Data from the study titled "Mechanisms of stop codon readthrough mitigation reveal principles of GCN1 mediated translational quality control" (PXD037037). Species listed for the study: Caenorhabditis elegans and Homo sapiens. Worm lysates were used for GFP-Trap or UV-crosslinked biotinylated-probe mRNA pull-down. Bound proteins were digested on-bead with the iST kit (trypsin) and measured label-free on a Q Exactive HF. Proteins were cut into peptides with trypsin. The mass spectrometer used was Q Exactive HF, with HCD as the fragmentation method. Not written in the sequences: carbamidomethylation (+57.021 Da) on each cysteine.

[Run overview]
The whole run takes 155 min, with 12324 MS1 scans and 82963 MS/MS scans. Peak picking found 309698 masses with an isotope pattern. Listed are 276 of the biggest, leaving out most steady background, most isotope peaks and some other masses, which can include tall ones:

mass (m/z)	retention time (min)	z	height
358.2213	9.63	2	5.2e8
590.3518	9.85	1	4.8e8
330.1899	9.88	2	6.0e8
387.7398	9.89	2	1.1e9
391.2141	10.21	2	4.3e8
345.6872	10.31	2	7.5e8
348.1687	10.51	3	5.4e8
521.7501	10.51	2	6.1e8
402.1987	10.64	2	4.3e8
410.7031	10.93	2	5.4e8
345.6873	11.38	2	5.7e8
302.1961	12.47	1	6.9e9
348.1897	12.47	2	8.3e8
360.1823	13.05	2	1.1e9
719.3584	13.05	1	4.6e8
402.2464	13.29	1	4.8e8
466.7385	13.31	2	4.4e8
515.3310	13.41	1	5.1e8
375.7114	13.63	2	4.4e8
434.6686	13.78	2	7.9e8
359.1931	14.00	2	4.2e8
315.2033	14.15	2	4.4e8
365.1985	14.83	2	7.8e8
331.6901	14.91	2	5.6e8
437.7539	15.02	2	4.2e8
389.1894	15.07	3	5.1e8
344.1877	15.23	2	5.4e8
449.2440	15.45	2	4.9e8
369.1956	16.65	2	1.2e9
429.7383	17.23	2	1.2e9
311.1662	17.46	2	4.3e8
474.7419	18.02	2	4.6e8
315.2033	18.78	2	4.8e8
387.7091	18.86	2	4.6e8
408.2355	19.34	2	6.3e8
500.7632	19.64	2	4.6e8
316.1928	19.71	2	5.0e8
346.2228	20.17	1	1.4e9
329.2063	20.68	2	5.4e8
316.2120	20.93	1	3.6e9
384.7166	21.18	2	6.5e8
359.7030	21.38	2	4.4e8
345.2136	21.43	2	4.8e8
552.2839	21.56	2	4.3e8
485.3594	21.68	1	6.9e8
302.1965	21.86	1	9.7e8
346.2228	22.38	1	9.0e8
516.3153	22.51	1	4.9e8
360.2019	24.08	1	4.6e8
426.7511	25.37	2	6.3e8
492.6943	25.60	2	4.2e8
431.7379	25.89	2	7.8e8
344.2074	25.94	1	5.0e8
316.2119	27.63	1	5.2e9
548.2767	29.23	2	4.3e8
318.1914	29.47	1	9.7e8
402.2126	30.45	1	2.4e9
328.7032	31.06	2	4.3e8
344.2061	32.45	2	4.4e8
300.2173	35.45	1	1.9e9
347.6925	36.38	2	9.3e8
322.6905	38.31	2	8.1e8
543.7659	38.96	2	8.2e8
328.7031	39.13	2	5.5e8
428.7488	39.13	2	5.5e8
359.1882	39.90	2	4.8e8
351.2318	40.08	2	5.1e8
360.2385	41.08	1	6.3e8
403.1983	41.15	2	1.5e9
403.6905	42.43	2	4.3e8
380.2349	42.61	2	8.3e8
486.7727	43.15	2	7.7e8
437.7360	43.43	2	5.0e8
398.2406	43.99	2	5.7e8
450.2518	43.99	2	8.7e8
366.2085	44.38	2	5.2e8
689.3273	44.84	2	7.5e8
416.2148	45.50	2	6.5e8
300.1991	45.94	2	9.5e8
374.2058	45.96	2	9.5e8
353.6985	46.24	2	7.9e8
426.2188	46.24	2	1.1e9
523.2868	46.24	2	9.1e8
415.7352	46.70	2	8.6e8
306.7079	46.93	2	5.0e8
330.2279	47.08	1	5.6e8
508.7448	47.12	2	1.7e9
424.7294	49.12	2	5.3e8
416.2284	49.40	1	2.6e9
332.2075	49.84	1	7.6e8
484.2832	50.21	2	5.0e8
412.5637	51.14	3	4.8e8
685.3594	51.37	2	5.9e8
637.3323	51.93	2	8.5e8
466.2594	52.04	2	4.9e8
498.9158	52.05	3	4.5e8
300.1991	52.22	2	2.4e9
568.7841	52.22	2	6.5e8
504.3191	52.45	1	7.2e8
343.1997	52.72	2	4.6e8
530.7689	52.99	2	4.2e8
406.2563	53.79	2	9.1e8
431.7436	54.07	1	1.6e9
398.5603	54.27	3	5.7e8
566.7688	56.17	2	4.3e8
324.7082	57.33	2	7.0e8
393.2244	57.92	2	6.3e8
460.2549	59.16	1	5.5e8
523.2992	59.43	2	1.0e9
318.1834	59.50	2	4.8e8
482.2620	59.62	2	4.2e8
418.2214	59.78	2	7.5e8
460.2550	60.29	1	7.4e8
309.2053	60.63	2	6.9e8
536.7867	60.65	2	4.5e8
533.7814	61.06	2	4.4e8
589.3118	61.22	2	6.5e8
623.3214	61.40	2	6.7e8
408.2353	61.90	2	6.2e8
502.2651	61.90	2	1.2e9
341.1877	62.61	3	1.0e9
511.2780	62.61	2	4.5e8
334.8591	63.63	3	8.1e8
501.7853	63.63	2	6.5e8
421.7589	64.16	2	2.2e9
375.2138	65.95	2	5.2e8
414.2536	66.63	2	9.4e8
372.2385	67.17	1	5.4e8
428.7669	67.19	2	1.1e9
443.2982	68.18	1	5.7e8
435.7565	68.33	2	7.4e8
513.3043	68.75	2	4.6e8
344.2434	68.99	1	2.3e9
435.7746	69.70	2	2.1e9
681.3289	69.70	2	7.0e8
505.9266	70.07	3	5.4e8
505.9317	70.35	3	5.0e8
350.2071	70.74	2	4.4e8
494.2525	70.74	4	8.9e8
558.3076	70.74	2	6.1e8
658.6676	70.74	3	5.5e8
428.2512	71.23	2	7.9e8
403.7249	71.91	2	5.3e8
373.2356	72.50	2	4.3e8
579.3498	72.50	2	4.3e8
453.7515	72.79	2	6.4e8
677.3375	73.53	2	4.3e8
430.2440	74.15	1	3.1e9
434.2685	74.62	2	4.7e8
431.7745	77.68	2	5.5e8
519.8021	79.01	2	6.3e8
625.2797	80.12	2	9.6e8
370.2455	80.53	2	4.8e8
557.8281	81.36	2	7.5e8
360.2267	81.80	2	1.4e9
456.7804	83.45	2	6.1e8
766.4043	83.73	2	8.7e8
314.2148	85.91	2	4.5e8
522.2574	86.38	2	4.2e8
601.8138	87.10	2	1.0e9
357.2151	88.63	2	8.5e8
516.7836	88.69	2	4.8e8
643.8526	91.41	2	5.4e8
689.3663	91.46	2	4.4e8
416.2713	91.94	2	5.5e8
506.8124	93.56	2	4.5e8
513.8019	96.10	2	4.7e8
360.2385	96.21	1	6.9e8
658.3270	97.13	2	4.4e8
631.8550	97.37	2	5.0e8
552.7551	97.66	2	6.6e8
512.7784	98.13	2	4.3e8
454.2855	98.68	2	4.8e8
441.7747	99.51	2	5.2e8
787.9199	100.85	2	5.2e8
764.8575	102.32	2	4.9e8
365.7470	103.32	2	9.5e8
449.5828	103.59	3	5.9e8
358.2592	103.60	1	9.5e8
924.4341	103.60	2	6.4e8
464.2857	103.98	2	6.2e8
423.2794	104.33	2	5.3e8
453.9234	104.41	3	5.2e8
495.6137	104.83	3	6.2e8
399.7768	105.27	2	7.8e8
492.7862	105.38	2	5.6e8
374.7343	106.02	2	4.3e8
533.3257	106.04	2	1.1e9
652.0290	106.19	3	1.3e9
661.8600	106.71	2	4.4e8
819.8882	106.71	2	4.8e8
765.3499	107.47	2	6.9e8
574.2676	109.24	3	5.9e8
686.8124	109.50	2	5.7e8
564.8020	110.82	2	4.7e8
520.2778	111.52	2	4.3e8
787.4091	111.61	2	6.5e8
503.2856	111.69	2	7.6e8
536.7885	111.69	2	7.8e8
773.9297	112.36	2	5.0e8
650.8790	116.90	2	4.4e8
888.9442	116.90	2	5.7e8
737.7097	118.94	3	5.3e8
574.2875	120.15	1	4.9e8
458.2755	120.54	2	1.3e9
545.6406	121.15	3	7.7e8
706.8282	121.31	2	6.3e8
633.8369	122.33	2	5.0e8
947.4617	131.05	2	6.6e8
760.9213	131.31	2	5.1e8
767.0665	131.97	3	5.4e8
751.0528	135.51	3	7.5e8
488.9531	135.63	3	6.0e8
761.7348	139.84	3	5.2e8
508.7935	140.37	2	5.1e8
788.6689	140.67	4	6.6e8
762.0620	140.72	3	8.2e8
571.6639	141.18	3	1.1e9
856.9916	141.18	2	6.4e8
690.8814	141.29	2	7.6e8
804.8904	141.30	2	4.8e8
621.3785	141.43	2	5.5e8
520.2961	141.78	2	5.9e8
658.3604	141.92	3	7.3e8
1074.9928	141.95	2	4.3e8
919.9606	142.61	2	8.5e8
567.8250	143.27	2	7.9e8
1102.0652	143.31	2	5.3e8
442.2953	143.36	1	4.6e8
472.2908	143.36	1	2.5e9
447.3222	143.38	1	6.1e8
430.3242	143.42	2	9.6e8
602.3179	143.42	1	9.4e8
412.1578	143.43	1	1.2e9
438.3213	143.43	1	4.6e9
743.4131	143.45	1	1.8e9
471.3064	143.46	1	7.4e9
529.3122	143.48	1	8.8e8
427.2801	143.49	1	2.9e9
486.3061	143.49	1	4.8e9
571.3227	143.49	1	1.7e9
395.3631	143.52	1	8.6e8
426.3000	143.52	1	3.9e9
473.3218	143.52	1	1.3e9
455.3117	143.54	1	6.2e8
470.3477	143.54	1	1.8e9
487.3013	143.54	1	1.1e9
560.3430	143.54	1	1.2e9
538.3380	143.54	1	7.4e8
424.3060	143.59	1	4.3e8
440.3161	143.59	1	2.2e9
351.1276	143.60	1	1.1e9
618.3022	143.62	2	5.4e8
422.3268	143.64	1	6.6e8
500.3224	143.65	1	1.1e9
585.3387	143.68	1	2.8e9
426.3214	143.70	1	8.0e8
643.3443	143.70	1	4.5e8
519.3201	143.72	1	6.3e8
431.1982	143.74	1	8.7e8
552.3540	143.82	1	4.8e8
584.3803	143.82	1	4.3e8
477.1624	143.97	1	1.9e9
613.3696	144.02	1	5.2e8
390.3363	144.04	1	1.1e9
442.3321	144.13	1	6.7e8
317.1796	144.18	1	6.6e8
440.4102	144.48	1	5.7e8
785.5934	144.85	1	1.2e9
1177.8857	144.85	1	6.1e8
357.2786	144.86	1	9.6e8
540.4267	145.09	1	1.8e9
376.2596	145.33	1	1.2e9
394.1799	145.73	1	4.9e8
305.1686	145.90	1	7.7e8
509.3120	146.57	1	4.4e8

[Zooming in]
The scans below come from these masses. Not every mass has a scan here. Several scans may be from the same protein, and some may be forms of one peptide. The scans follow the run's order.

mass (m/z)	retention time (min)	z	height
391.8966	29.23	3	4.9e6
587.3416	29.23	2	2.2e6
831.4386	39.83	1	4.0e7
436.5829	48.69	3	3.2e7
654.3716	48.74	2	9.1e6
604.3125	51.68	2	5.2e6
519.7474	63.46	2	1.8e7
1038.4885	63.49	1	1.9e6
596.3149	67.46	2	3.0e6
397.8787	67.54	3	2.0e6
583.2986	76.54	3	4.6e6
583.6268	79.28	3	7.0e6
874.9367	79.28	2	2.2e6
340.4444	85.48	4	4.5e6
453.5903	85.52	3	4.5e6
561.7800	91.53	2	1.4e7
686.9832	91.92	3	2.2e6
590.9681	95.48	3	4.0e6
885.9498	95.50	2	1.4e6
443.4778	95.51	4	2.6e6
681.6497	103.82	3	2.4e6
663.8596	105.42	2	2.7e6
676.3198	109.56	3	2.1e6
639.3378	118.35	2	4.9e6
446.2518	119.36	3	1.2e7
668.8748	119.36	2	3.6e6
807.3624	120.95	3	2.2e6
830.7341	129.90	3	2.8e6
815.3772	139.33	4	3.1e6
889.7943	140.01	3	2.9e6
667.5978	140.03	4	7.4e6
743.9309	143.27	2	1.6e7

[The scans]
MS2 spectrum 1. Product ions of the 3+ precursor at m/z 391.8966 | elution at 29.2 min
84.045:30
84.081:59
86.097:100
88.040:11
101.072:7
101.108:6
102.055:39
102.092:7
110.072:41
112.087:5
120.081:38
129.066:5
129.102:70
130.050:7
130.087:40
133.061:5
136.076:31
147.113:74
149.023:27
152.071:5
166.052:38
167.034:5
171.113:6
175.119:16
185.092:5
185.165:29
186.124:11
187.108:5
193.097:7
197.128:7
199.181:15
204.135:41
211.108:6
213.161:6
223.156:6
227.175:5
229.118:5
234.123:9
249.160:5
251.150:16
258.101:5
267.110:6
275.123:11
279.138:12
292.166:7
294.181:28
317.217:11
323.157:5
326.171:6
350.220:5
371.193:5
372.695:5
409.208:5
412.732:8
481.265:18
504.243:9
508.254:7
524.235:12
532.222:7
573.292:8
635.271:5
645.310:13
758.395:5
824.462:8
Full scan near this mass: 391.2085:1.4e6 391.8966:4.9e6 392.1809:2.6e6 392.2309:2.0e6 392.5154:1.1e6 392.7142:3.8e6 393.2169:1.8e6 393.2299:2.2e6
Possible peptides:
1. VLHHEQLIGK | 0.99
Protein: Protein-tyrosine sulfotransferase A (tpst-1, O77081)
Ions assigned: E-18 immonium = 84.045, K-17 immonium = 84.081, L/I immonium = 86.097, Q immonium = 101.072, K immonium = 101.108, E immonium = 102.055, H immonium = 110.072, y1-18 = 129.102, y1-17 = 130.087, y1 = 147.113, a2 = 185.165, y2-18 = 186.124, y2-17 = 187.108, y2 = 204.135, b2 = 213.161, y3 = 317.217, b3 = 350.220, int EQL = 371.193, b6^2 = 372.695, y7^2 = 412.732, y8^2 = 481.265, int HEQL = 508.254, y7 = 824.462

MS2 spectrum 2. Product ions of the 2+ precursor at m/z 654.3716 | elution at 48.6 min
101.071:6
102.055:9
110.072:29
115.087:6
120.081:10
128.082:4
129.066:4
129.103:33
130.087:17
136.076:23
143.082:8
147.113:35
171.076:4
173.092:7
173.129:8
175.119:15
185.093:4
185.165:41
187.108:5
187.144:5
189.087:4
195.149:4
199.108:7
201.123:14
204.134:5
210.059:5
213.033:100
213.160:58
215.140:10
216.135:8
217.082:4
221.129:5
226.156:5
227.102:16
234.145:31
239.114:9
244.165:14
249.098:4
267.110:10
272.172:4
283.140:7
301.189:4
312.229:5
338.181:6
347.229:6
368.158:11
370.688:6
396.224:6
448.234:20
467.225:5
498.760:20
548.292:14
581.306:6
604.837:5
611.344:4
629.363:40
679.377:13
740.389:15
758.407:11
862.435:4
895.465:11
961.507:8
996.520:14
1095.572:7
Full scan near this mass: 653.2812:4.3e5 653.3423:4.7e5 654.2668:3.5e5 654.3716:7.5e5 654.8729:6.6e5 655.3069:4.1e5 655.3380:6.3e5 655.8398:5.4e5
Possible peptides:
1. VLVTHEPANLSK | 0.99
Protein: adenosine deaminase (adah-1, H2KYI5)
Ions assigned: E immonium = 102.055, H immonium = 110.072, y1-18 = 129.103, y1-17 = 130.087, y1 = 147.113, int VT-28 = 173.129, a2 = 185.165, b2-18 = 195.149, int EP-28 = 199.108, int VT = 201.123, b2 = 213.160, y2-18 = 216.135, int EP = 227.102, y2 = 234.145, int TH = 239.114, int HE-18 = 249.098, int HE = 267.110, int PAN = 283.140, b3 = 312.229, int VTH = 338.181, y3 = 347.229, int THE = 368.158, int PANL = 396.224, y8^2 = 448.234, int VTHE = 467.225, y9^2 = 498.760, y10^2 = 548.292, y11^2 = 604.837, y6-18 = 611.344, y6 = 629.363, b6 = 679.377, y7-18 = 740.389, y7 = 758.407, y8 = 895.465, b9 = 961.507, y9 = 996.520, y10 = 1095.572

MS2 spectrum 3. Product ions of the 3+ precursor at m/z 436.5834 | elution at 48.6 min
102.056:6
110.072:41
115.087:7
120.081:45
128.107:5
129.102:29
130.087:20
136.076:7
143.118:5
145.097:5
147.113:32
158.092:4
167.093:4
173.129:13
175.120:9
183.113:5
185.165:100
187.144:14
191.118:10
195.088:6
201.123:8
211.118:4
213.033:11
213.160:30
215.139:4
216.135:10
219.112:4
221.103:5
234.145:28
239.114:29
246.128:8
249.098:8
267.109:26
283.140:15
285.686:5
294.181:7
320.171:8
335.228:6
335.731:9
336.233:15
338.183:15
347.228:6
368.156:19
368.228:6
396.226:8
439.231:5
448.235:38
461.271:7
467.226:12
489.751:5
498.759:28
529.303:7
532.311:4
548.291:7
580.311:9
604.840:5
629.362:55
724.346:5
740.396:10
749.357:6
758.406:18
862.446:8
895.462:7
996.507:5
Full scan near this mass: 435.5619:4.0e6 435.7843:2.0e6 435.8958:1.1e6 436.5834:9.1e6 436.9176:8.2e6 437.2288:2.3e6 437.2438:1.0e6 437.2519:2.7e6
Same neutral mass as scan 2, in a different charge state and at about the same time. The peaks in common include scan 2's y6, y7, y8, y8^2, y9, y9^2, y10^2 and y11^2.
Possible peptides:
1. VLVTHEPANLSK | 0.99
Protein: adenosine deaminase (adah-1, H2KYI5)
Ions assigned: E immonium = 102.056, H immonium = 110.072, y1-18 = 129.102, y1-17 = 130.087, y1 = 147.113, int VT-28 = 173.129, int VT-18 = 183.113, a2 = 185.165, int VT = 201.123, int TH-28 = 211.118, b2 = 213.160, y2-18 = 216.135, int TH-18 = 221.103, y2 = 234.145, int TH = 239.114, int HE-18 = 249.098, int HE = 267.109, int PAN = 283.140, int VTH-18 = 320.171, int VTH = 338.183, y3 = 347.228, int THE = 368.156, int PANL = 396.226, y8-18^2 = 439.231, y8^2 = 448.235, y4 = 461.271, int VTHE = 467.226, y9-18^2 = 489.751, y9^2 = 498.759, y5 = 532.311, y10^2 = 548.291, y11^2 = 604.840, y6 = 629.362, y7-18 = 740.396, y7 = 758.406, y8 = 895.462, y9 = 996.507

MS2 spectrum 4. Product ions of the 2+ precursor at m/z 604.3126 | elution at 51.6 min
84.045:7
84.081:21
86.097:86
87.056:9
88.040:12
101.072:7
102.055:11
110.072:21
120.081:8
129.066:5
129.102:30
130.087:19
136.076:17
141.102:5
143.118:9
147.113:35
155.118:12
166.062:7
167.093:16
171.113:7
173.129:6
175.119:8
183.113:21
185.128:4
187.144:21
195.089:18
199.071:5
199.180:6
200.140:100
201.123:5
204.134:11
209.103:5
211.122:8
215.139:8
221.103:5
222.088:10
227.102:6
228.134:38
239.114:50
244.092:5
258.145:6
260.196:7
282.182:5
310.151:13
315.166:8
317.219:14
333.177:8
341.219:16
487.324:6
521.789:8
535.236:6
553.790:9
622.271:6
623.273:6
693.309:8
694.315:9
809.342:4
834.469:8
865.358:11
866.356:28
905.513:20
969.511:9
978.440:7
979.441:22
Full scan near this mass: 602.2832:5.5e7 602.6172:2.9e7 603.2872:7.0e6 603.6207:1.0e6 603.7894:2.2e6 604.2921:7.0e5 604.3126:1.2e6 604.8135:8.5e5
Possible peptides:
1. THAM[+15.9949]TYGIGLK | 0.99
Protein: Electron transfer flavoprotein-ubiquinone oxidoreductase, mitochondrial (let-721, Q11190)
Ions assigned: K-17 immonium = 84.081, L/I immonium = 86.097, H immonium = 110.072, y1-18 = 129.102, y1-17 = 130.087, Y immonium = 136.076, y1 = 147.113, a2 = 211.122, b2-18 = 221.103, int GIG = 228.134, b2 = 239.114, y2 = 260.196, b3 = 310.151, y3 = 317.219, int GIGL = 341.219, y5 = 487.324, y10-64^2 = 521.789, y10^2 = 553.790, y8-64 = 834.469, y9-64 = 905.513, y9 = 969.511

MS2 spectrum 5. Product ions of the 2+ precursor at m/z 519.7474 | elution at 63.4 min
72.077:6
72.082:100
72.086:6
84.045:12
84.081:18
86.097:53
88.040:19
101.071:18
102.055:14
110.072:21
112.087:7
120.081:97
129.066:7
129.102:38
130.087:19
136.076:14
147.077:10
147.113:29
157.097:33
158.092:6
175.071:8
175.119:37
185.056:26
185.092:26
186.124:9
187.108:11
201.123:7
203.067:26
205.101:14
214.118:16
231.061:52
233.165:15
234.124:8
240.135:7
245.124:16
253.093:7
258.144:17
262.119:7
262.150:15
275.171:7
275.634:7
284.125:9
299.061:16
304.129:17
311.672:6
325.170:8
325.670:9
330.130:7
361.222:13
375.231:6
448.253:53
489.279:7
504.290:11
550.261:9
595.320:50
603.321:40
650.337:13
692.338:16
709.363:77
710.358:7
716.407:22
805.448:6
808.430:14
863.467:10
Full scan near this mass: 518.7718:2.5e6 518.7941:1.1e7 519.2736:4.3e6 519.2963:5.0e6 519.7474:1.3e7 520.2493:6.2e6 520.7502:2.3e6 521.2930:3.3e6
Possible peptides:
1. DDVNFSVSR | 0.99
Protein: adenosine deaminase (adah-1, H2KYI5)
Ions assigned: V immonium = 72.082, a1 = 88.040, R-17 immonium = 112.087, F immonium = 120.081, y1-17 = 158.092, y1 = 175.119, int VN-28 = 186.124, int SV = 187.108, a2 = 203.067, int VN = 214.118, b2 = 231.061, int NF-28 = 234.124, y2-17 = 245.124, int NF = 262.119, y2 = 262.150, b3 = 330.130, y3 = 361.222, y4 = 448.253, y5 = 595.320, y6-17 = 692.338, y6 = 709.363, y7 = 808.430

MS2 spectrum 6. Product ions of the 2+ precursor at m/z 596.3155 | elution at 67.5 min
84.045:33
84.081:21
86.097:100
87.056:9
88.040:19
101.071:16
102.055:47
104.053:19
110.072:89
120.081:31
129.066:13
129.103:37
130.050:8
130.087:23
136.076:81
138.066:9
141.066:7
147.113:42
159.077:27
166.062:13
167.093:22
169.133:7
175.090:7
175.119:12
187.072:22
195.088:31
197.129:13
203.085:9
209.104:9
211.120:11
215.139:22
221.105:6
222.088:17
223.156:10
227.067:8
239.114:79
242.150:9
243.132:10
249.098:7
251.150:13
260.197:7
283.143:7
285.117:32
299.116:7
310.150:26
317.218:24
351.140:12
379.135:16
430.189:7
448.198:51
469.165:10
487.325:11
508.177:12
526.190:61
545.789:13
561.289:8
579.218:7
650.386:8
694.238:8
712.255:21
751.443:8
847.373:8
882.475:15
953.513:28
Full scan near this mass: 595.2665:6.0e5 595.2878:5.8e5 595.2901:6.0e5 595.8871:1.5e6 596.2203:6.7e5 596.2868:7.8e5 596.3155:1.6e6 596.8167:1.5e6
Compared with scan 4, the neutral mass is about 15.99 Da lighter. Recurring here: scan 4's b2, b3, y1, y2, y3 and y5. Moved by the same mass, divided by the ion's charge: scan 4's y9 to 953.513, y10^2 to 545.789.
Possible peptides:
1. THAMTYGIGLK | 0.99
Protein: Electron transfer flavoprotein-ubiquinone oxidoreductase, mitochondrial (let-721, Q11190)
Ions assigned: K-17 immonium = 84.081, L/I immonium = 86.097, M immonium = 104.053, H immonium = 110.072, y1-18 = 129.103, y1-17 = 130.087, Y immonium = 136.076, y1 = 147.113, int AM-28 = 175.090, int AM = 203.085, int HA = 209.104, a2 = 211.120, b2-18 = 221.105, b2 = 239.114, y2 = 260.197, b3 = 310.150, y3 = 317.218, y5 = 487.325, y10^2 = 545.789, y6 = 650.386, y8 = 882.475, y9 = 953.513

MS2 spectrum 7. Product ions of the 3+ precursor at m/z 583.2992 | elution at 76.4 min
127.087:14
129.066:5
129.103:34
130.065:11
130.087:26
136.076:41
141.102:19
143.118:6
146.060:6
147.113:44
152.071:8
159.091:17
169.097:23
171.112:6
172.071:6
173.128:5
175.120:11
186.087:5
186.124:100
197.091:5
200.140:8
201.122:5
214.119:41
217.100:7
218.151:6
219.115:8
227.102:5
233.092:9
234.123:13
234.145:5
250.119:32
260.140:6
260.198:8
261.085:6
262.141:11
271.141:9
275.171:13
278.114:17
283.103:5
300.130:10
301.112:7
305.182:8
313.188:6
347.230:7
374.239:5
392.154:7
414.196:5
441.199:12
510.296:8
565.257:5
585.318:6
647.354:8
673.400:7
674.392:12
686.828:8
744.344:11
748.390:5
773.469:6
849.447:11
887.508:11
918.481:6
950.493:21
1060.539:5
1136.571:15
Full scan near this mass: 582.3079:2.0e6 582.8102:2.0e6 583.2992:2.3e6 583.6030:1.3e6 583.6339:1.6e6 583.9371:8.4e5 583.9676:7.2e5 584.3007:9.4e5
Possible peptides:
1. NVVNGQWTTTHYTVK | 0.99
Protein: Electron transfer flavoprotein-ubiquinone oxidoreductase, mitochondrial (let-721, Q11190)
Ions assigned: y1-18 = 129.103, y1-17 = 130.087, Y immonium = 136.076, y1 = 147.113, W immonium = 159.091, int NG = 172.071, int TV-28 = 173.128, int GQ = 186.087, a2 = 186.124, b2-17 = 197.091, int TV = 201.122, b2 = 214.119, int VNG = 271.141, int NGQ = 300.130, b3 = 313.188, y3 = 347.230, y4 = 510.296, y5 = 647.354, y6 = 748.390, y7 = 849.447, y8 = 950.493, y9 = 1136.571

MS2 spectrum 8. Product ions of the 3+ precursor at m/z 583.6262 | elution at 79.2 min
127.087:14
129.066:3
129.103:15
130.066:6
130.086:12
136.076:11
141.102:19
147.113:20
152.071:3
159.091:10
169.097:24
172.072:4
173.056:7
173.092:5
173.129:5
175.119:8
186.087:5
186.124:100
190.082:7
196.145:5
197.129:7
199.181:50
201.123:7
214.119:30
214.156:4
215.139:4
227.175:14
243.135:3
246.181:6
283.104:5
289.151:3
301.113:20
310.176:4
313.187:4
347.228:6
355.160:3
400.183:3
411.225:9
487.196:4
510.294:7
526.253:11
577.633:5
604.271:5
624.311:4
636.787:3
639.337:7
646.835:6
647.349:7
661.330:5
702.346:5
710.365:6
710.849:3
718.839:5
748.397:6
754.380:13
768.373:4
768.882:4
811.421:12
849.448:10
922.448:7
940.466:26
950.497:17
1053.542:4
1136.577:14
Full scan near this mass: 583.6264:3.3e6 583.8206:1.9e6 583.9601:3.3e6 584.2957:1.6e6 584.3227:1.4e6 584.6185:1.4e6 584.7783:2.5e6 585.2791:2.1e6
Compared with scan 7, the neutral mass is about 0.98 Da heavier. Shared peaks include scan 7's y1, y3, y4, y5, y6, y7, y8 and y9.
Possible peptides:
1. NVVN[+0.9840]GQWTTTHYTVK | 0.99
Protein: Electron transfer flavoprotein-ubiquinone oxidoreductase, mitochondrial (let-721, Q11190)
Ions assigned: y1-18 = 129.103, y1-17 = 130.086, Y immonium = 136.076, y1 = 147.113, W immonium = 159.091, int N[+0.9840]G = 173.056, int TV-28 = 173.129, int GQ = 186.087, a2 = 186.124, int TV = 201.123, b2 = 214.119, y2 = 246.181, int N[+0.9840]GQ = 301.113, b3 = 313.187, y3 = 347.228, int VN[+0.9840]GQ = 400.183, int N[+0.9840]GQW = 487.196, y4 = 510.294, y10-17^2 = 624.311, y5 = 647.349, y11^2 = 661.330, y12^2 = 718.839, y6 = 748.397, y13^2 = 768.373, y7 = 849.448, y8 = 950.497, y9 = 1136.577

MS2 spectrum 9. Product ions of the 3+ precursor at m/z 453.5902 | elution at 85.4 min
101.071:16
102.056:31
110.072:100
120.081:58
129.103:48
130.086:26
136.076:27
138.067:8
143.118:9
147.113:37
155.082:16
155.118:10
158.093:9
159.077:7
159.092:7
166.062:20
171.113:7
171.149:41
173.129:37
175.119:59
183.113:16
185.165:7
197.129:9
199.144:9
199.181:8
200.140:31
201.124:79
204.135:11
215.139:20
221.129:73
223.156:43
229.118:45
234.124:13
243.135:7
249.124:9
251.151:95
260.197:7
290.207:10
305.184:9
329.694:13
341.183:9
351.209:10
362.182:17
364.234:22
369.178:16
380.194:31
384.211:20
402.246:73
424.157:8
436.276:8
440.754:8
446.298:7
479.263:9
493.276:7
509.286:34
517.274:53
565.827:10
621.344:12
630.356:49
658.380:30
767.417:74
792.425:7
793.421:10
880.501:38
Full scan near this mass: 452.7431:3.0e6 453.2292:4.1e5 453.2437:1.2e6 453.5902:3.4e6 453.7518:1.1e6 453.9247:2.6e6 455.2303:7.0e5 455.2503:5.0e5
Possible peptides:
1. VELHLHLDGAVR | 0.99
Protein: adenosine deaminase (adah-1, H2KYI5)
Ions assigned: E immonium = 102.056, H immonium = 110.072, int AV-28 = 143.118, y1-17 = 158.093, int AV = 171.113, y1 = 175.119, a2 = 201.124, int EL-28 = 215.139, int LH-28 = 223.156, b2 = 229.118, int EL = 243.135, int LH = 251.151, int ELH-18 = 362.182, int LHL = 364.234, int ELH = 380.194, y7^2 = 384.211, y4 = 402.246, y8^2 = 440.754, b4 = 479.263, int ELHL = 493.276, y9^2 = 509.286, y5 = 517.274, y10^2 = 565.827, y11-18^2 = 621.344, y6 = 630.356, y7 = 767.417, y8 = 880.501

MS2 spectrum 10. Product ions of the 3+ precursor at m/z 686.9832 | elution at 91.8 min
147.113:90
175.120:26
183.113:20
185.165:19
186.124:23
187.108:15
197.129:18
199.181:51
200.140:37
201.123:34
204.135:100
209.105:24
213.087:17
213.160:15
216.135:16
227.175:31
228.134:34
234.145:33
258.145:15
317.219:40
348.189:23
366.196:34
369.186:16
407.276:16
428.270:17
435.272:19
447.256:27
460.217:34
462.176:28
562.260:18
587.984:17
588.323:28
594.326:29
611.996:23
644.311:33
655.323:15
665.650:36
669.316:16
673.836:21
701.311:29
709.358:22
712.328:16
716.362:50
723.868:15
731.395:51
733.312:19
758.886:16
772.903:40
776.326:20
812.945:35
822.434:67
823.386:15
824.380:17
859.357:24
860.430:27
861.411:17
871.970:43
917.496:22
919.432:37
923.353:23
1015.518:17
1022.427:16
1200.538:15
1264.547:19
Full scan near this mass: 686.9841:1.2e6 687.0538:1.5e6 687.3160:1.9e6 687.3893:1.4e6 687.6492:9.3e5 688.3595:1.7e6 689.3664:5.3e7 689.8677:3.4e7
Possible peptides:
1. VM[+15.9949]RDEEM[+15.9949]YLEHFVNSK | 0.99
Protein: adenosine deaminase (adah-1, H2KYI5)
Ions assigned: y1 = 147.113, b2-64 = 183.113, y2-18 = 216.135, y2 = 234.145, y3 = 348.189, y6^2 = 366.196, y4 = 447.256, y5 = 594.326, precursor-64^3 = 665.650, b6-64 = 712.328, y6 = 731.395, b11^2 = 733.312, b6 = 776.326, b7-64 = 859.357, y7 = 860.430, b7 = 923.353, b8-64 = 1022.427, b10-64 = 1264.547

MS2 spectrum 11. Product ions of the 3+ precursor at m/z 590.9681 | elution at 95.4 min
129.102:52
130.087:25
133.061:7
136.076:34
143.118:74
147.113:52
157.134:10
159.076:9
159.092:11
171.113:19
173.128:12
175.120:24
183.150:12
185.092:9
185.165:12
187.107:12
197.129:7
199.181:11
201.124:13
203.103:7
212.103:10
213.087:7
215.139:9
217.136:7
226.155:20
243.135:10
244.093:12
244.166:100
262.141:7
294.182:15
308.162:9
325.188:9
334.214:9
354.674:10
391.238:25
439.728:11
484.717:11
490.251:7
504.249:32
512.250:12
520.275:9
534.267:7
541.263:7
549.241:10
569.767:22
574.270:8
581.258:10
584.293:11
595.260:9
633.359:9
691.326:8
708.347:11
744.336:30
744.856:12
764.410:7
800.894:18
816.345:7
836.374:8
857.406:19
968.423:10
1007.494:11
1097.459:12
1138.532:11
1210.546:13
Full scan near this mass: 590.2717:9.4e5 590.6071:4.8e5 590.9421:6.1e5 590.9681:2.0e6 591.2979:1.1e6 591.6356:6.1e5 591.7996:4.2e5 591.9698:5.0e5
Possible peptides:
1. GIIHRDADEMIEFPK | 0.99
Protein: Downstream Of DAF-16 (Regulated by DAF-16) (dod-23, Q20615)
Ions assigned: y1-18 = 129.102, y1-17 = 130.087, a2 = 143.118, y1 = 147.113, b2 = 171.113, int IE-28 = 215.139, y2-18 = 226.155, int IE = 243.135, y2 = 244.166, y3 = 391.238, b8^2 = 439.728, b9^2 = 504.249, y4 = 520.275, y13^3 = 534.267, b10^2 = 569.767, y5 = 633.359, y13^2 = 800.894, b9 = 1007.494, b10 = 1138.532

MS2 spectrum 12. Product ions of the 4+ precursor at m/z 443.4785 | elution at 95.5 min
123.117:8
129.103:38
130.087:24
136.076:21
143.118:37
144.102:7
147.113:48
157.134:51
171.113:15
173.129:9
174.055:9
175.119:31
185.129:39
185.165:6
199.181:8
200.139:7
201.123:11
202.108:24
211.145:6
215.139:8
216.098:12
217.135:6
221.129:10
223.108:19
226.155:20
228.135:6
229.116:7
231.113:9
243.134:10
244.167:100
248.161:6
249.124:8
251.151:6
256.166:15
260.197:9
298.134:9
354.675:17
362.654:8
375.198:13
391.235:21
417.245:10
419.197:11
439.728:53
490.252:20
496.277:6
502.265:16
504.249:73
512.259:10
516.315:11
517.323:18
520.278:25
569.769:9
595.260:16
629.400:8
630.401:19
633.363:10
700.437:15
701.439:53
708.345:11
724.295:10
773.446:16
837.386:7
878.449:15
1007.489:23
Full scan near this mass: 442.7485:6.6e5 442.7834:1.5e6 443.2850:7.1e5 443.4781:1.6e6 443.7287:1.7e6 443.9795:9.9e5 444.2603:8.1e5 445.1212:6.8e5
Same neutral mass as scan 11, at another charge and at about the same time. Shared peaks include that scan's b9, b9^2, b10^2, y1, y2, y3, y4 and y5.
Possible peptides:
1. GIIHRDADEMIEFPK | 0.99
Protein: Downstream Of DAF-16 (Regulated by DAF-16) (dod-23, Q20615)
Ions assigned: y1-18 = 129.103, y1-17 = 130.087, a2 = 143.118, y1 = 147.113, b2 = 171.113, y2-18 = 226.155, y2 = 244.167, y3 = 391.235, b8^2 = 439.728, y4-18 = 502.265, b9^2 = 504.249, y4 = 520.278, b10^2 = 569.769, y5 = 633.363, b8 = 878.449, b9 = 1007.489
Likely also present: ALALVIER, 2+, precursor 442.78. Ions: y1 = 175.119, b2 = 185.129, b3 = 256.166, y3 = 417.245, y4 = 516.315, y5 = 629.400, y6 = 700.437

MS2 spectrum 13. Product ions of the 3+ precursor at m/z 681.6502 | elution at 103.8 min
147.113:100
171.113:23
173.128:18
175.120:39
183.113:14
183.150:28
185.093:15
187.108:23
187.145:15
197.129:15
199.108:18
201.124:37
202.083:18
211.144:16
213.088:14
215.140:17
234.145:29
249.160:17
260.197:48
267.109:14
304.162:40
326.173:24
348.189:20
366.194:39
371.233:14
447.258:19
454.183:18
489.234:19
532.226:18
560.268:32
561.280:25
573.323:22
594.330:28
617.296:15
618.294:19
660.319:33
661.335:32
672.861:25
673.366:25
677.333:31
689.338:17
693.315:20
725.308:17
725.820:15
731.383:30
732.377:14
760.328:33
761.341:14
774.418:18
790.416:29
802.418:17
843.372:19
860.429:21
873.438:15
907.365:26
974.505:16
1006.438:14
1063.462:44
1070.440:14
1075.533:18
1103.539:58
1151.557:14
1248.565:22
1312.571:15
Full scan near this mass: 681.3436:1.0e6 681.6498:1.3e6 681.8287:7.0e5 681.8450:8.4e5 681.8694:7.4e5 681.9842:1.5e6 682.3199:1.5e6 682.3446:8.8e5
Relative to scan 10, the neutral mass is about 16.00 Da lighter. Shared peaks include that scan's y1, y2, y3, y4, y5, y6, y6^2 and y7. Shifted by that mass, divided by the ion's charge: scan 10's b6 to 760.328, b7 to 907.365, b11^2 to 725.308.
Possible peptides:
1. VMRDEEM[+15.9949]YLEHFVNSK | 0.98
Protein: adenosine deaminase (adah-1, H2KYI5)
Ions assigned: y1 = 147.113, y2 = 234.145, y3 = 348.189, y6^2 = 366.194, y4 = 447.258, b7^2 = 454.183, y9-17^2 = 560.268, y5 = 594.330, precursor-64^3 = 660.319, b11^2 = 725.308, y6 = 731.383, b6 = 760.328, b7-64 = 843.372, y7 = 860.429, b7 = 907.365, b8-64 = 1006.438, b8 = 1070.440, b10-64 = 1248.565, b10 = 1312.571

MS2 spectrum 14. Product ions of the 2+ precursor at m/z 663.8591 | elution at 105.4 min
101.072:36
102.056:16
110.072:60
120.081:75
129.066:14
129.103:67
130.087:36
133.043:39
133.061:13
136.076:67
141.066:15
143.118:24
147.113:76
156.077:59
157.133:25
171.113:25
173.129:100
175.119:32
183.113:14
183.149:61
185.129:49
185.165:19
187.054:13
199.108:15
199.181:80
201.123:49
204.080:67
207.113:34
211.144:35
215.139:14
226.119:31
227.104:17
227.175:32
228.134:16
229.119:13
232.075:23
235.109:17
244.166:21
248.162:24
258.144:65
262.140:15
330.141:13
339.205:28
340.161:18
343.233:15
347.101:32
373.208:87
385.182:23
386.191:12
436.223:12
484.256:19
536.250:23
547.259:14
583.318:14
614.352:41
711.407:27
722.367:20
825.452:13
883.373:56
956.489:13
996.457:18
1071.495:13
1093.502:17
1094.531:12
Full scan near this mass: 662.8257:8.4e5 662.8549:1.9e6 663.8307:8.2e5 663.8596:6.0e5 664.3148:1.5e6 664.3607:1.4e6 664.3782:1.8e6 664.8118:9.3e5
Possible peptides:
1. SLGLMNPQIPEK | 0.99
Protein: Probable medium-chain specific acyl-CoA dehydrogenase 10, mitochondrial (acdh-10, Q22347)
Ions assigned: Q immonium = 101.072, E immonium = 102.056, y1-18 = 129.103, y1-17 = 130.087, y1 = 147.113, a2 = 173.129, b2-18 = 183.113, b2 = 201.123, b3 = 258.144, int PQI = 339.205, int NPQ = 340.161, y3 = 373.208, b5-18 = 484.256, y5 = 614.352, y6 = 711.407, y7 = 825.452, y8 = 956.489

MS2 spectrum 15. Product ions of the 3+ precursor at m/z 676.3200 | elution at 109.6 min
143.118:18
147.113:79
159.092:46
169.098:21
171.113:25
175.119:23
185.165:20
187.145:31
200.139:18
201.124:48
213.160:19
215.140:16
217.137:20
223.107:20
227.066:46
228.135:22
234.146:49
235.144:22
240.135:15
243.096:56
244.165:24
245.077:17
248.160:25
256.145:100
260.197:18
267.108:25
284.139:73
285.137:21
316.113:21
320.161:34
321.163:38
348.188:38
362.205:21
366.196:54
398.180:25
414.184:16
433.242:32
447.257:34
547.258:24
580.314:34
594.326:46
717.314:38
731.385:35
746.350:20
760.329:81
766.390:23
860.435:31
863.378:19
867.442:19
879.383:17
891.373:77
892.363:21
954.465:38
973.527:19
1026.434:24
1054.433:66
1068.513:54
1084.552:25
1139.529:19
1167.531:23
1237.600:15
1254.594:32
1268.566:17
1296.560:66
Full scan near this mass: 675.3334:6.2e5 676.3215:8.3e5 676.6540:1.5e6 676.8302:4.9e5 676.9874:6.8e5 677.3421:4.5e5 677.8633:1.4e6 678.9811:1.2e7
Against scan 13, the neutral mass is about 15.99 Da lighter. Shared peaks include that scan's y1, y2, y3, y4, y5, y6, y6^2 and y7. Shifted by that mass, divided by the ion's charge: that scan's b7 to 891.373, b8 to 1054.433, b10 to 1296.560, b11^2 to 717.314.
Possible peptides:
1. VMRDEEMYLEHFVNSK | 0.99
Protein: adenosine deaminase (adah-1, H2KYI5)
Ions assigned: y1 = 147.113, y2 = 234.146, y3 = 348.188, y6^2 = 366.196, y4 = 447.257, y5 = 594.326, b11^2 = 717.314, y6 = 731.385, b6 = 760.329, y7 = 860.435, a7 = 863.378, b7 = 891.373, a8 = 1026.434, b8 = 1054.433, a9 = 1139.529, b9 = 1167.531, a10 = 1268.566, b10 = 1296.560

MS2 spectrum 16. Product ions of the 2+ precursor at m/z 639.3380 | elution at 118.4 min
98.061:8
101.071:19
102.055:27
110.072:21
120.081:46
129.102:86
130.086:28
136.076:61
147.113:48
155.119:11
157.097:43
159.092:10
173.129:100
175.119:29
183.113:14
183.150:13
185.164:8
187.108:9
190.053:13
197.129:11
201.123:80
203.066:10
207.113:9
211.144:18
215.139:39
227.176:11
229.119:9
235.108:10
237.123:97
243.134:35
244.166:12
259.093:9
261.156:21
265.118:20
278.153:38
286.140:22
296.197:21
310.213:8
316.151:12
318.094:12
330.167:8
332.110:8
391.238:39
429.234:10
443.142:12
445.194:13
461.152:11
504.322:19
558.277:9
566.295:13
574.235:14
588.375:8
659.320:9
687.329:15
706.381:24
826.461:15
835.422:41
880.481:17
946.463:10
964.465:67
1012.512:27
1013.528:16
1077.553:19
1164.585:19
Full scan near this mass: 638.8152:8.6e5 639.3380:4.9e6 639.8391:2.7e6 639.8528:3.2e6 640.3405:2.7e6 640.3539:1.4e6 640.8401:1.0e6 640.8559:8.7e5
Possible peptides:
1. LSIEESDILMK | 0.99
Protein: Actin-related protein 2/3 complex subunit 5 (arx-7, O61861)
Ions assigned: E immonium = 102.055, y1-18 = 129.102, y1-17 = 130.086, y1 = 147.113, a2 = 173.129, b2-18 = 183.113, b2 = 201.123, y2 = 278.153, b3-18 = 296.197, int SDI = 316.151, int SIE = 330.167, int ESD = 332.110, y3 = 391.238, int SDIL = 429.234, int ESDI = 445.194, int EESD = 461.152, y4 = 504.322, b6 = 659.320, y6 = 706.381, y7 = 835.422, y8-18 = 946.463, y8 = 964.465, y9 = 1077.553, y10 = 1164.585

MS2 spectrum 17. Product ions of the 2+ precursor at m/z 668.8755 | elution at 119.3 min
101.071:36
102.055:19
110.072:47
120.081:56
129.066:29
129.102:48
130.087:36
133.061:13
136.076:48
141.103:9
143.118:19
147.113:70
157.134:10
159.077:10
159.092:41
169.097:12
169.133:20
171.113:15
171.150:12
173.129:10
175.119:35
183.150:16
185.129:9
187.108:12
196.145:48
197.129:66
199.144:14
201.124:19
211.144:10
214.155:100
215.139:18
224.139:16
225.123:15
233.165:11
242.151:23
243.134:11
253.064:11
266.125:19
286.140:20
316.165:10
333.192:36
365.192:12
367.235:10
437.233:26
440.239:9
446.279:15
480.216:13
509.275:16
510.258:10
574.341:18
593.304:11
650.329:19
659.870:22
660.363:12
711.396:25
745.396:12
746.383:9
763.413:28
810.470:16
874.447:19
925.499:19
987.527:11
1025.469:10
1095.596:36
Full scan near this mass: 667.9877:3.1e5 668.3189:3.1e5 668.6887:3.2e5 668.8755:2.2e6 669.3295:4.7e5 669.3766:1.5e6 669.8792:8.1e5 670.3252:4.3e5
Possible peptides:
1. QIGLDVHQLWK | 0.99
Protein: adenosine deaminase (adah-1, H2KYI5)
Ions assigned: a1 = 101.071, H immonium = 110.072, y1-18 = 129.102, y1-17 = 130.087, int IG-28 = 143.118, y1 = 147.113, W immonium = 159.092, int IG = 171.113, a2 = 214.155, b2-18 = 224.139, b2-17 = 225.123, b2 = 242.151, int HQ = 266.125, int GLD = 286.140, y2-17 = 316.165, y2 = 333.192, int VHQ = 365.192, b8-18^2 = 437.233, y3 = 446.279, b5-18 = 509.275, b5-17 = 510.258, y4 = 574.341, precursor-18^2 = 659.870, precursor-17^2 = 660.363, y5 = 711.396, b7-18 = 745.396, b7-17 = 746.383, b7 = 763.413, y6 = 810.470, b8-17 = 874.447, y7 = 925.499, b9-17 = 987.527, y9 = 1095.596

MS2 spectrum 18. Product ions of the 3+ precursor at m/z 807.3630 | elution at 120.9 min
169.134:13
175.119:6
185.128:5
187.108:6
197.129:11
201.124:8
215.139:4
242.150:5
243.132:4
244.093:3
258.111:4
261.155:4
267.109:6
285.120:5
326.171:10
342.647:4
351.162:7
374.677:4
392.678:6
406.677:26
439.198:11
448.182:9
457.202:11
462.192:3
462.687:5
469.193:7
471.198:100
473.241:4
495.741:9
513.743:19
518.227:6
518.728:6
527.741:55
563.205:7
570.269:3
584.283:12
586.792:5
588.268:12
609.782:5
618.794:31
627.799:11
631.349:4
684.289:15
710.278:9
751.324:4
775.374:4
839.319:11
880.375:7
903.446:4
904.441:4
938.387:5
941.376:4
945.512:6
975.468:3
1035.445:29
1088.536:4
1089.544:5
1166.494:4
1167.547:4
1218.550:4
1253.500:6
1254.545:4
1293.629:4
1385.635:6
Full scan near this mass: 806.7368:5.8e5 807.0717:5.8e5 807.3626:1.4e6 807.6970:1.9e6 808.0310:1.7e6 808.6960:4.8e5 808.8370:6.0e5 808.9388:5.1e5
Possible peptides: none found

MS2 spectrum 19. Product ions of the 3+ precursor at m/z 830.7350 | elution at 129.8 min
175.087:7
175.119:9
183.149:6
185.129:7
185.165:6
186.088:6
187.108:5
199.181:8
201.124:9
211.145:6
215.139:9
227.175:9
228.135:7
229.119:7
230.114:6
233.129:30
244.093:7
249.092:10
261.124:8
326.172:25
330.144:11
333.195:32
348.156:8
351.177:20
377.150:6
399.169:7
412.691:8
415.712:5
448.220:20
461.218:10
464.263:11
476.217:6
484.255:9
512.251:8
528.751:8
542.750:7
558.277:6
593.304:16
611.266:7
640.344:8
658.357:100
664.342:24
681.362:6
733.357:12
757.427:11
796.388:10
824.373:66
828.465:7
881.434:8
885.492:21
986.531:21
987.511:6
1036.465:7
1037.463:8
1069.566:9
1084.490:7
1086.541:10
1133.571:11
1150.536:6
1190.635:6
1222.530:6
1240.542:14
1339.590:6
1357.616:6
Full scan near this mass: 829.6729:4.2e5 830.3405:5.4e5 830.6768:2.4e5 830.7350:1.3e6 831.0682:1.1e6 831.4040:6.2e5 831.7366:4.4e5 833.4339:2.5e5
Possible peptides:
1. NVHLEACPYSSVM[+15.9949]TGAVPLDWK | 0.99
Protein: adenosine deaminase (adah-1, H2KYI5)
Ions assigned: int PL-28 = 183.149, int SV = 187.108, int LD-28 = 201.124, int PL = 211.145, int GAV = 228.135, int LD = 229.119, int TGA = 230.114, int PY-28 = 233.129, int M[+15.9949]T = 249.092, int PY = 261.124, int PLD = 326.172, int PYS-18 = 330.144, y2 = 333.195, int PYS = 348.156, b3 = 351.177, int M[+15.9949]TGA = 377.150, b7^2 = 412.691, y3 = 448.220, b8^2 = 461.218, b4 = 464.263, int PLDW = 512.251, b9^2 = 542.750, y10-18^2 = 558.277, b5 = 593.304, y5-18 = 640.344, y5 = 658.357, b6 = 664.342, y6 = 757.427, b7 = 824.373, y7 = 828.465, y8 = 885.492, y9 = 986.531, y10-64 = 1069.566, b9 = 1084.490, y10 = 1133.571, b11-18 = 1240.542, b12 = 1357.616

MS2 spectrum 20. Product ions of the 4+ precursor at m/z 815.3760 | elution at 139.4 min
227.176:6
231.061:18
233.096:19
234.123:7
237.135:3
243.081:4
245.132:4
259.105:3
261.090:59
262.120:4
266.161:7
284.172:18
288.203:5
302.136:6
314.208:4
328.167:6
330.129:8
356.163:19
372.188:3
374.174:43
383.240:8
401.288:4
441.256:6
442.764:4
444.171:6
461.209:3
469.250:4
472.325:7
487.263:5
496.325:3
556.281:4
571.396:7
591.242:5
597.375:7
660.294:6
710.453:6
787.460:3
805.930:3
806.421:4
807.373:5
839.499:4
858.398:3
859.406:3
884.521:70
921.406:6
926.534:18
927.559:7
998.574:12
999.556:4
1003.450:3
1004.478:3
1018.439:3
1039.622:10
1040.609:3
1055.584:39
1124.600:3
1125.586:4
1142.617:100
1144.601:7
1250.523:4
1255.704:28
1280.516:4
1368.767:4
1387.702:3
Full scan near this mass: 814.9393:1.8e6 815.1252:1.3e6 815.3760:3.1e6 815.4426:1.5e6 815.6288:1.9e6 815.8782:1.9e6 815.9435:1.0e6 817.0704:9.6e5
Possible peptides:
1. DDVNFSVSRDDPTCFDNSM[+15.9949]LSELTLVHK isolated at M+1 | 0.90
2. DDVNFSVSRDDP[+15.9949]TCFDNSMLSELTLVHK isolated at M+1 | 0.10
Protein: adenosine deaminase (adah-1, H2KYI5)
Ions assigned for the first candidate: b2 = 231.061, y2-18 = 266.161, y2 = 284.172, a3 = 302.136, b3 = 330.129, y3 = 383.240, b4 = 444.171, y4 = 496.325, b5 = 591.242, y5 = 597.375, y6 = 710.453, y7 = 839.499, y8 = 926.534, b9-17 = 1003.450, y17^2 = 1004.478, y9 = 1039.622, b11 = 1250.523

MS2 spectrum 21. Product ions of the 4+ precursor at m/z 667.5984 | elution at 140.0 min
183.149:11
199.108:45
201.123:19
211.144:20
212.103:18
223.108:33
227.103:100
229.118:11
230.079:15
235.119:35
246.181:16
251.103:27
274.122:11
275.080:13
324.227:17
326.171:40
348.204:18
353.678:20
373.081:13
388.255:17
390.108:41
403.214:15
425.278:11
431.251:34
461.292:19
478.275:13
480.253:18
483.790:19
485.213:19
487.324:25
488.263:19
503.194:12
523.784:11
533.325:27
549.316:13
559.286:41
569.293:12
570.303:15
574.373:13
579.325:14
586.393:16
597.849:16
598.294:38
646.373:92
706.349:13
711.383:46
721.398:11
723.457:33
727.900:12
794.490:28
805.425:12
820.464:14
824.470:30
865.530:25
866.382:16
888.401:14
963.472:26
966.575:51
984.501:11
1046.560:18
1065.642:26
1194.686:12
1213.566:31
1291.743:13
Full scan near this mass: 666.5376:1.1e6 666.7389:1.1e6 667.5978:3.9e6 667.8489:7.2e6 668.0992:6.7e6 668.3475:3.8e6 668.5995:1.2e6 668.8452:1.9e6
Possible peptides:
1. YSPHLLLCNDYPEVTAAHVVAAVK | 0.99
Protein: adenosine deaminase (adah-1, H2KYI5)
Ions assigned: int PE-28 = 199.108, int VT = 201.123, a2 = 223.108, int PE = 227.103, int EV = 229.118, int ND = 230.079, int PH = 235.119, y2 = 246.181, b2 = 251.103, int LC = 274.122, int CN = 275.080, int PEV = 326.171, int PHL = 348.204, y4 = 388.255, int CND = 390.108, y13^3 = 431.251, y10^2 = 483.790, b4 = 485.213, y5 = 487.324, int LCND = 503.194, y11^2 = 533.325, int PEVTAA = 569.293, a5 = 570.303, int PHLLL = 574.373, y6 = 586.393, y12^2 = 597.849, b5 = 598.294, y13^2 = 646.373, b6 = 711.383, y7 = 723.457, y14^2 = 727.900, y8 = 794.490, b7 = 824.470, y9 = 865.530, y10 = 966.575, b8 = 984.501, y11 = 1065.642, y12 = 1194.686, b10 = 1213.566, y13 = 1291.743

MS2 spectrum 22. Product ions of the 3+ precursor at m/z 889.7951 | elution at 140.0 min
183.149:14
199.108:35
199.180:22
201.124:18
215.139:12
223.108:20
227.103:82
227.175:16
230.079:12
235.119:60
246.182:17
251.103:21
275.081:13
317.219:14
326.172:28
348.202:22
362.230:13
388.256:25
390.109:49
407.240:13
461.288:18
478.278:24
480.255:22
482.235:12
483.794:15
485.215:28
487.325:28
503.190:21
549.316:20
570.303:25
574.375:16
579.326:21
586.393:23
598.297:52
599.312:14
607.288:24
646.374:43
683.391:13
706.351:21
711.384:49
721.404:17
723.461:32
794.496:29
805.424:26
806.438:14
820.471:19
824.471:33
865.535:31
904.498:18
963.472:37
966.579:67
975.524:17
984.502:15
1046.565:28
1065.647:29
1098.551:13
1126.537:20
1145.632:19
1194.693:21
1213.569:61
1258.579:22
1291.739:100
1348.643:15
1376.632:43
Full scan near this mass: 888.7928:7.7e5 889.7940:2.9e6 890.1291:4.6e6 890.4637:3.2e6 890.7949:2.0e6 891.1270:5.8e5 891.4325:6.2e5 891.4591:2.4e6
Same neutral mass as scan 21, at another charge and at about the same time. The peaks in common include that scan's y8, y9, y10, y10^2, y11, y12, y13 and y13^2.
Possible peptides:
1. YSPHLLLCNDYPEVTAAHVVAAVK | 0.99
Protein: adenosine deaminase (adah-1, H2KYI5)
Ions assigned: int PE-28 = 199.108, int LL-28 = 199.180, int VT = 201.124, a2 = 223.108, int PE = 227.103, int LL = 227.175, int ND = 230.079, int PH = 235.119, y2 = 246.182, b2 = 251.103, int CN = 275.081, y3 = 317.219, int PEV = 326.172, int PHL = 348.202, y7^2 = 362.230, y4 = 388.256, int CND = 390.109, int AHVV = 407.240, int PHLL = 461.288, y10^2 = 483.794, b4 = 485.215, y5 = 487.325, int LCND = 503.190, a5 = 570.303, int PHLLL = 574.375, y6 = 586.393, b5 = 598.297, b10^2 = 607.288, y13^2 = 646.374, a6 = 683.391, b6 = 711.384, y7 = 723.461, y8 = 794.496, b7 = 824.471, y9 = 865.535, y10 = 966.579, b8 = 984.502, y11 = 1065.647, b9 = 1098.551, y12 = 1194.693, b10 = 1213.569, y13 = 1291.739, a11 = 1348.643, b11 = 1376.632

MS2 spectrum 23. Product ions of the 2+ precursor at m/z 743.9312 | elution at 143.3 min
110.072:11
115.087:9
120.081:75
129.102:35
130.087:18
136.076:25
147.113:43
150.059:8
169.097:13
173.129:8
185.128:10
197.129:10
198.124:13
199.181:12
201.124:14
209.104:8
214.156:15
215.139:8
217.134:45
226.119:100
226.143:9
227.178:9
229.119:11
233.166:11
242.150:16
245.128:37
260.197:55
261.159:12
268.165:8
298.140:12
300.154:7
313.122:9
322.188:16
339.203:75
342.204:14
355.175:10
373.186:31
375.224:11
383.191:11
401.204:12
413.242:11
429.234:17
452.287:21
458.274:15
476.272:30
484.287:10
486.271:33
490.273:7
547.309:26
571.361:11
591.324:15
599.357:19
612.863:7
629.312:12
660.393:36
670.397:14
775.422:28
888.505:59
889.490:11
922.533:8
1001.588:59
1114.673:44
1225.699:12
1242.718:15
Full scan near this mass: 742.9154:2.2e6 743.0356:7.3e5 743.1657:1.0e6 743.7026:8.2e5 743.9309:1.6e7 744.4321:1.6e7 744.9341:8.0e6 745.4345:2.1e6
Possible peptides:
1. FPQLILDLATDLK | 0.99
Protein: adenosine deaminase (adah-1, H2KYI5)
Ions assigned: F immonium = 120.081, y1-18 = 129.102, y1-17 = 130.087, y1 = 147.113, int LA = 185.128, int PQ-28 = 198.124, int LI-28 = 199.181, int LD-28 = 201.124, int QL-28 = 214.156, a2 = 217.134, int PQ = 226.119, int LI = 227.178, int LD = 229.119, int QL = 242.150, b2 = 245.128, y2 = 260.197, int DLA = 300.154, y6-17^2 = 322.188, int PQL = 339.203, int ILD = 342.204, b3-18 = 355.175, b3 = 373.186, y3 = 375.224, int DLAT = 401.204, int LDLA = 413.242, int PQLI = 452.287, a4 = 458.274, y4 = 476.272, b4 = 486.271, y5 = 547.309, a5 = 571.361, b5 = 599.357, y11-18^2 = 612.863, y6 = 660.393, y12^2 = 670.397, y7 = 775.422, y8 = 888.505, b8-18 = 922.533, y9 = 1001.588, y10 = 1114.673, y11-17 = 1225.699

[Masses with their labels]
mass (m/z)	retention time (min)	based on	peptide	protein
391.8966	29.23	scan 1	VLHHEQLIGK	tpst-1
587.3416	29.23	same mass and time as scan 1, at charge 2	VLHHEQLIGK	tpst-1
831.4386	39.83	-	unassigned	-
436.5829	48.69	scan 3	VLVTHEPANLSK	adah-1
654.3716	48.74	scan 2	VLVTHEPANLSK	adah-1
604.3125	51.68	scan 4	THAM[+15.9949]TYGIGLK	let-721
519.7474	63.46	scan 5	DDVNFSVSR	adah-1
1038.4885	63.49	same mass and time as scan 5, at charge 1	DDVNFSVSR	adah-1
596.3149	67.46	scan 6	THAMTYGIGLK	let-721
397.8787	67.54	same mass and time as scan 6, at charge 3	THAMTYGIGLK	let-721
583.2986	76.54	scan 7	NVVNGQWTTTHYTVK	let-721
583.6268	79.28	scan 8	NVVN[+0.9840]GQWTTTHYTVK	let-721
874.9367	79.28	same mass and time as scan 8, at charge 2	NVVN[+0.9840]GQWTTTHYTVK	let-721
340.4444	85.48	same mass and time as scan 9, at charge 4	VELHLHLDGAVR	adah-1
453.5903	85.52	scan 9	VELHLHLDGAVR	adah-1
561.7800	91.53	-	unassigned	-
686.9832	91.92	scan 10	VM[+15.9949]RDEEM[+15.9949]YLEHFVNSK	adah-1
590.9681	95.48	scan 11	GIIHRDADEMIEFPK	dod-23
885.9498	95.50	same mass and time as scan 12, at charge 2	GIIHRDADEMIEFPK	dod-23
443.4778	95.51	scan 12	GIIHRDADEMIEFPK	dod-23
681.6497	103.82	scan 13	VMRDEEM[+15.9949]YLEHFVNSK	adah-1
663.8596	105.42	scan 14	SLGLMNPQIPEK	acdh-10
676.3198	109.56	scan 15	VMRDEEMYLEHFVNSK	adah-1
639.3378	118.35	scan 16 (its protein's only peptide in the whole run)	LSIEESDILMK	arx-7 (rests on one peptide)
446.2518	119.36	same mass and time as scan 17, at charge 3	QIGLDVHQLWK	adah-1
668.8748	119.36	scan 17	QIGLDVHQLWK	adah-1
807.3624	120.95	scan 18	unassigned	-
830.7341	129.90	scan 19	NVHLEACPYSSVM[+15.9949]TGAVPLDWK	adah-1
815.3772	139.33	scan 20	DDVNFSVSRDDPTCFDNSM[+15.9949]LSELTLVHK isolated at M+1 (site uncertain)	adah-1
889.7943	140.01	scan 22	YSPHLLLCNDYPEVTAAHVVAAVK	adah-1
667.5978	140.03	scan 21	YSPHLLLCNDYPEVTAAHVVAAVK	adah-1
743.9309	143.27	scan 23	FPQLILDLATDLK	adah-1

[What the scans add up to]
- Scans 2, 3, 5, 9, 10, 13, 15, 17, 19, 20, 21, 22 and 23: 9 peptides of adenosine deaminase (adah-1, H2KYI5). These scans cover residues 52-63, 90-101, 143-166, 194-206, 275-312 and 322-360 of its 391 residues.
- Scans 4, 6, 7 and 8: 2 peptides of Electron transfer flavoprotein-ubiquinone oxidoreductase, mitochondrial (let-721, Q11190). These scans cover residues 17-31 and 246-256 of its 597 residues.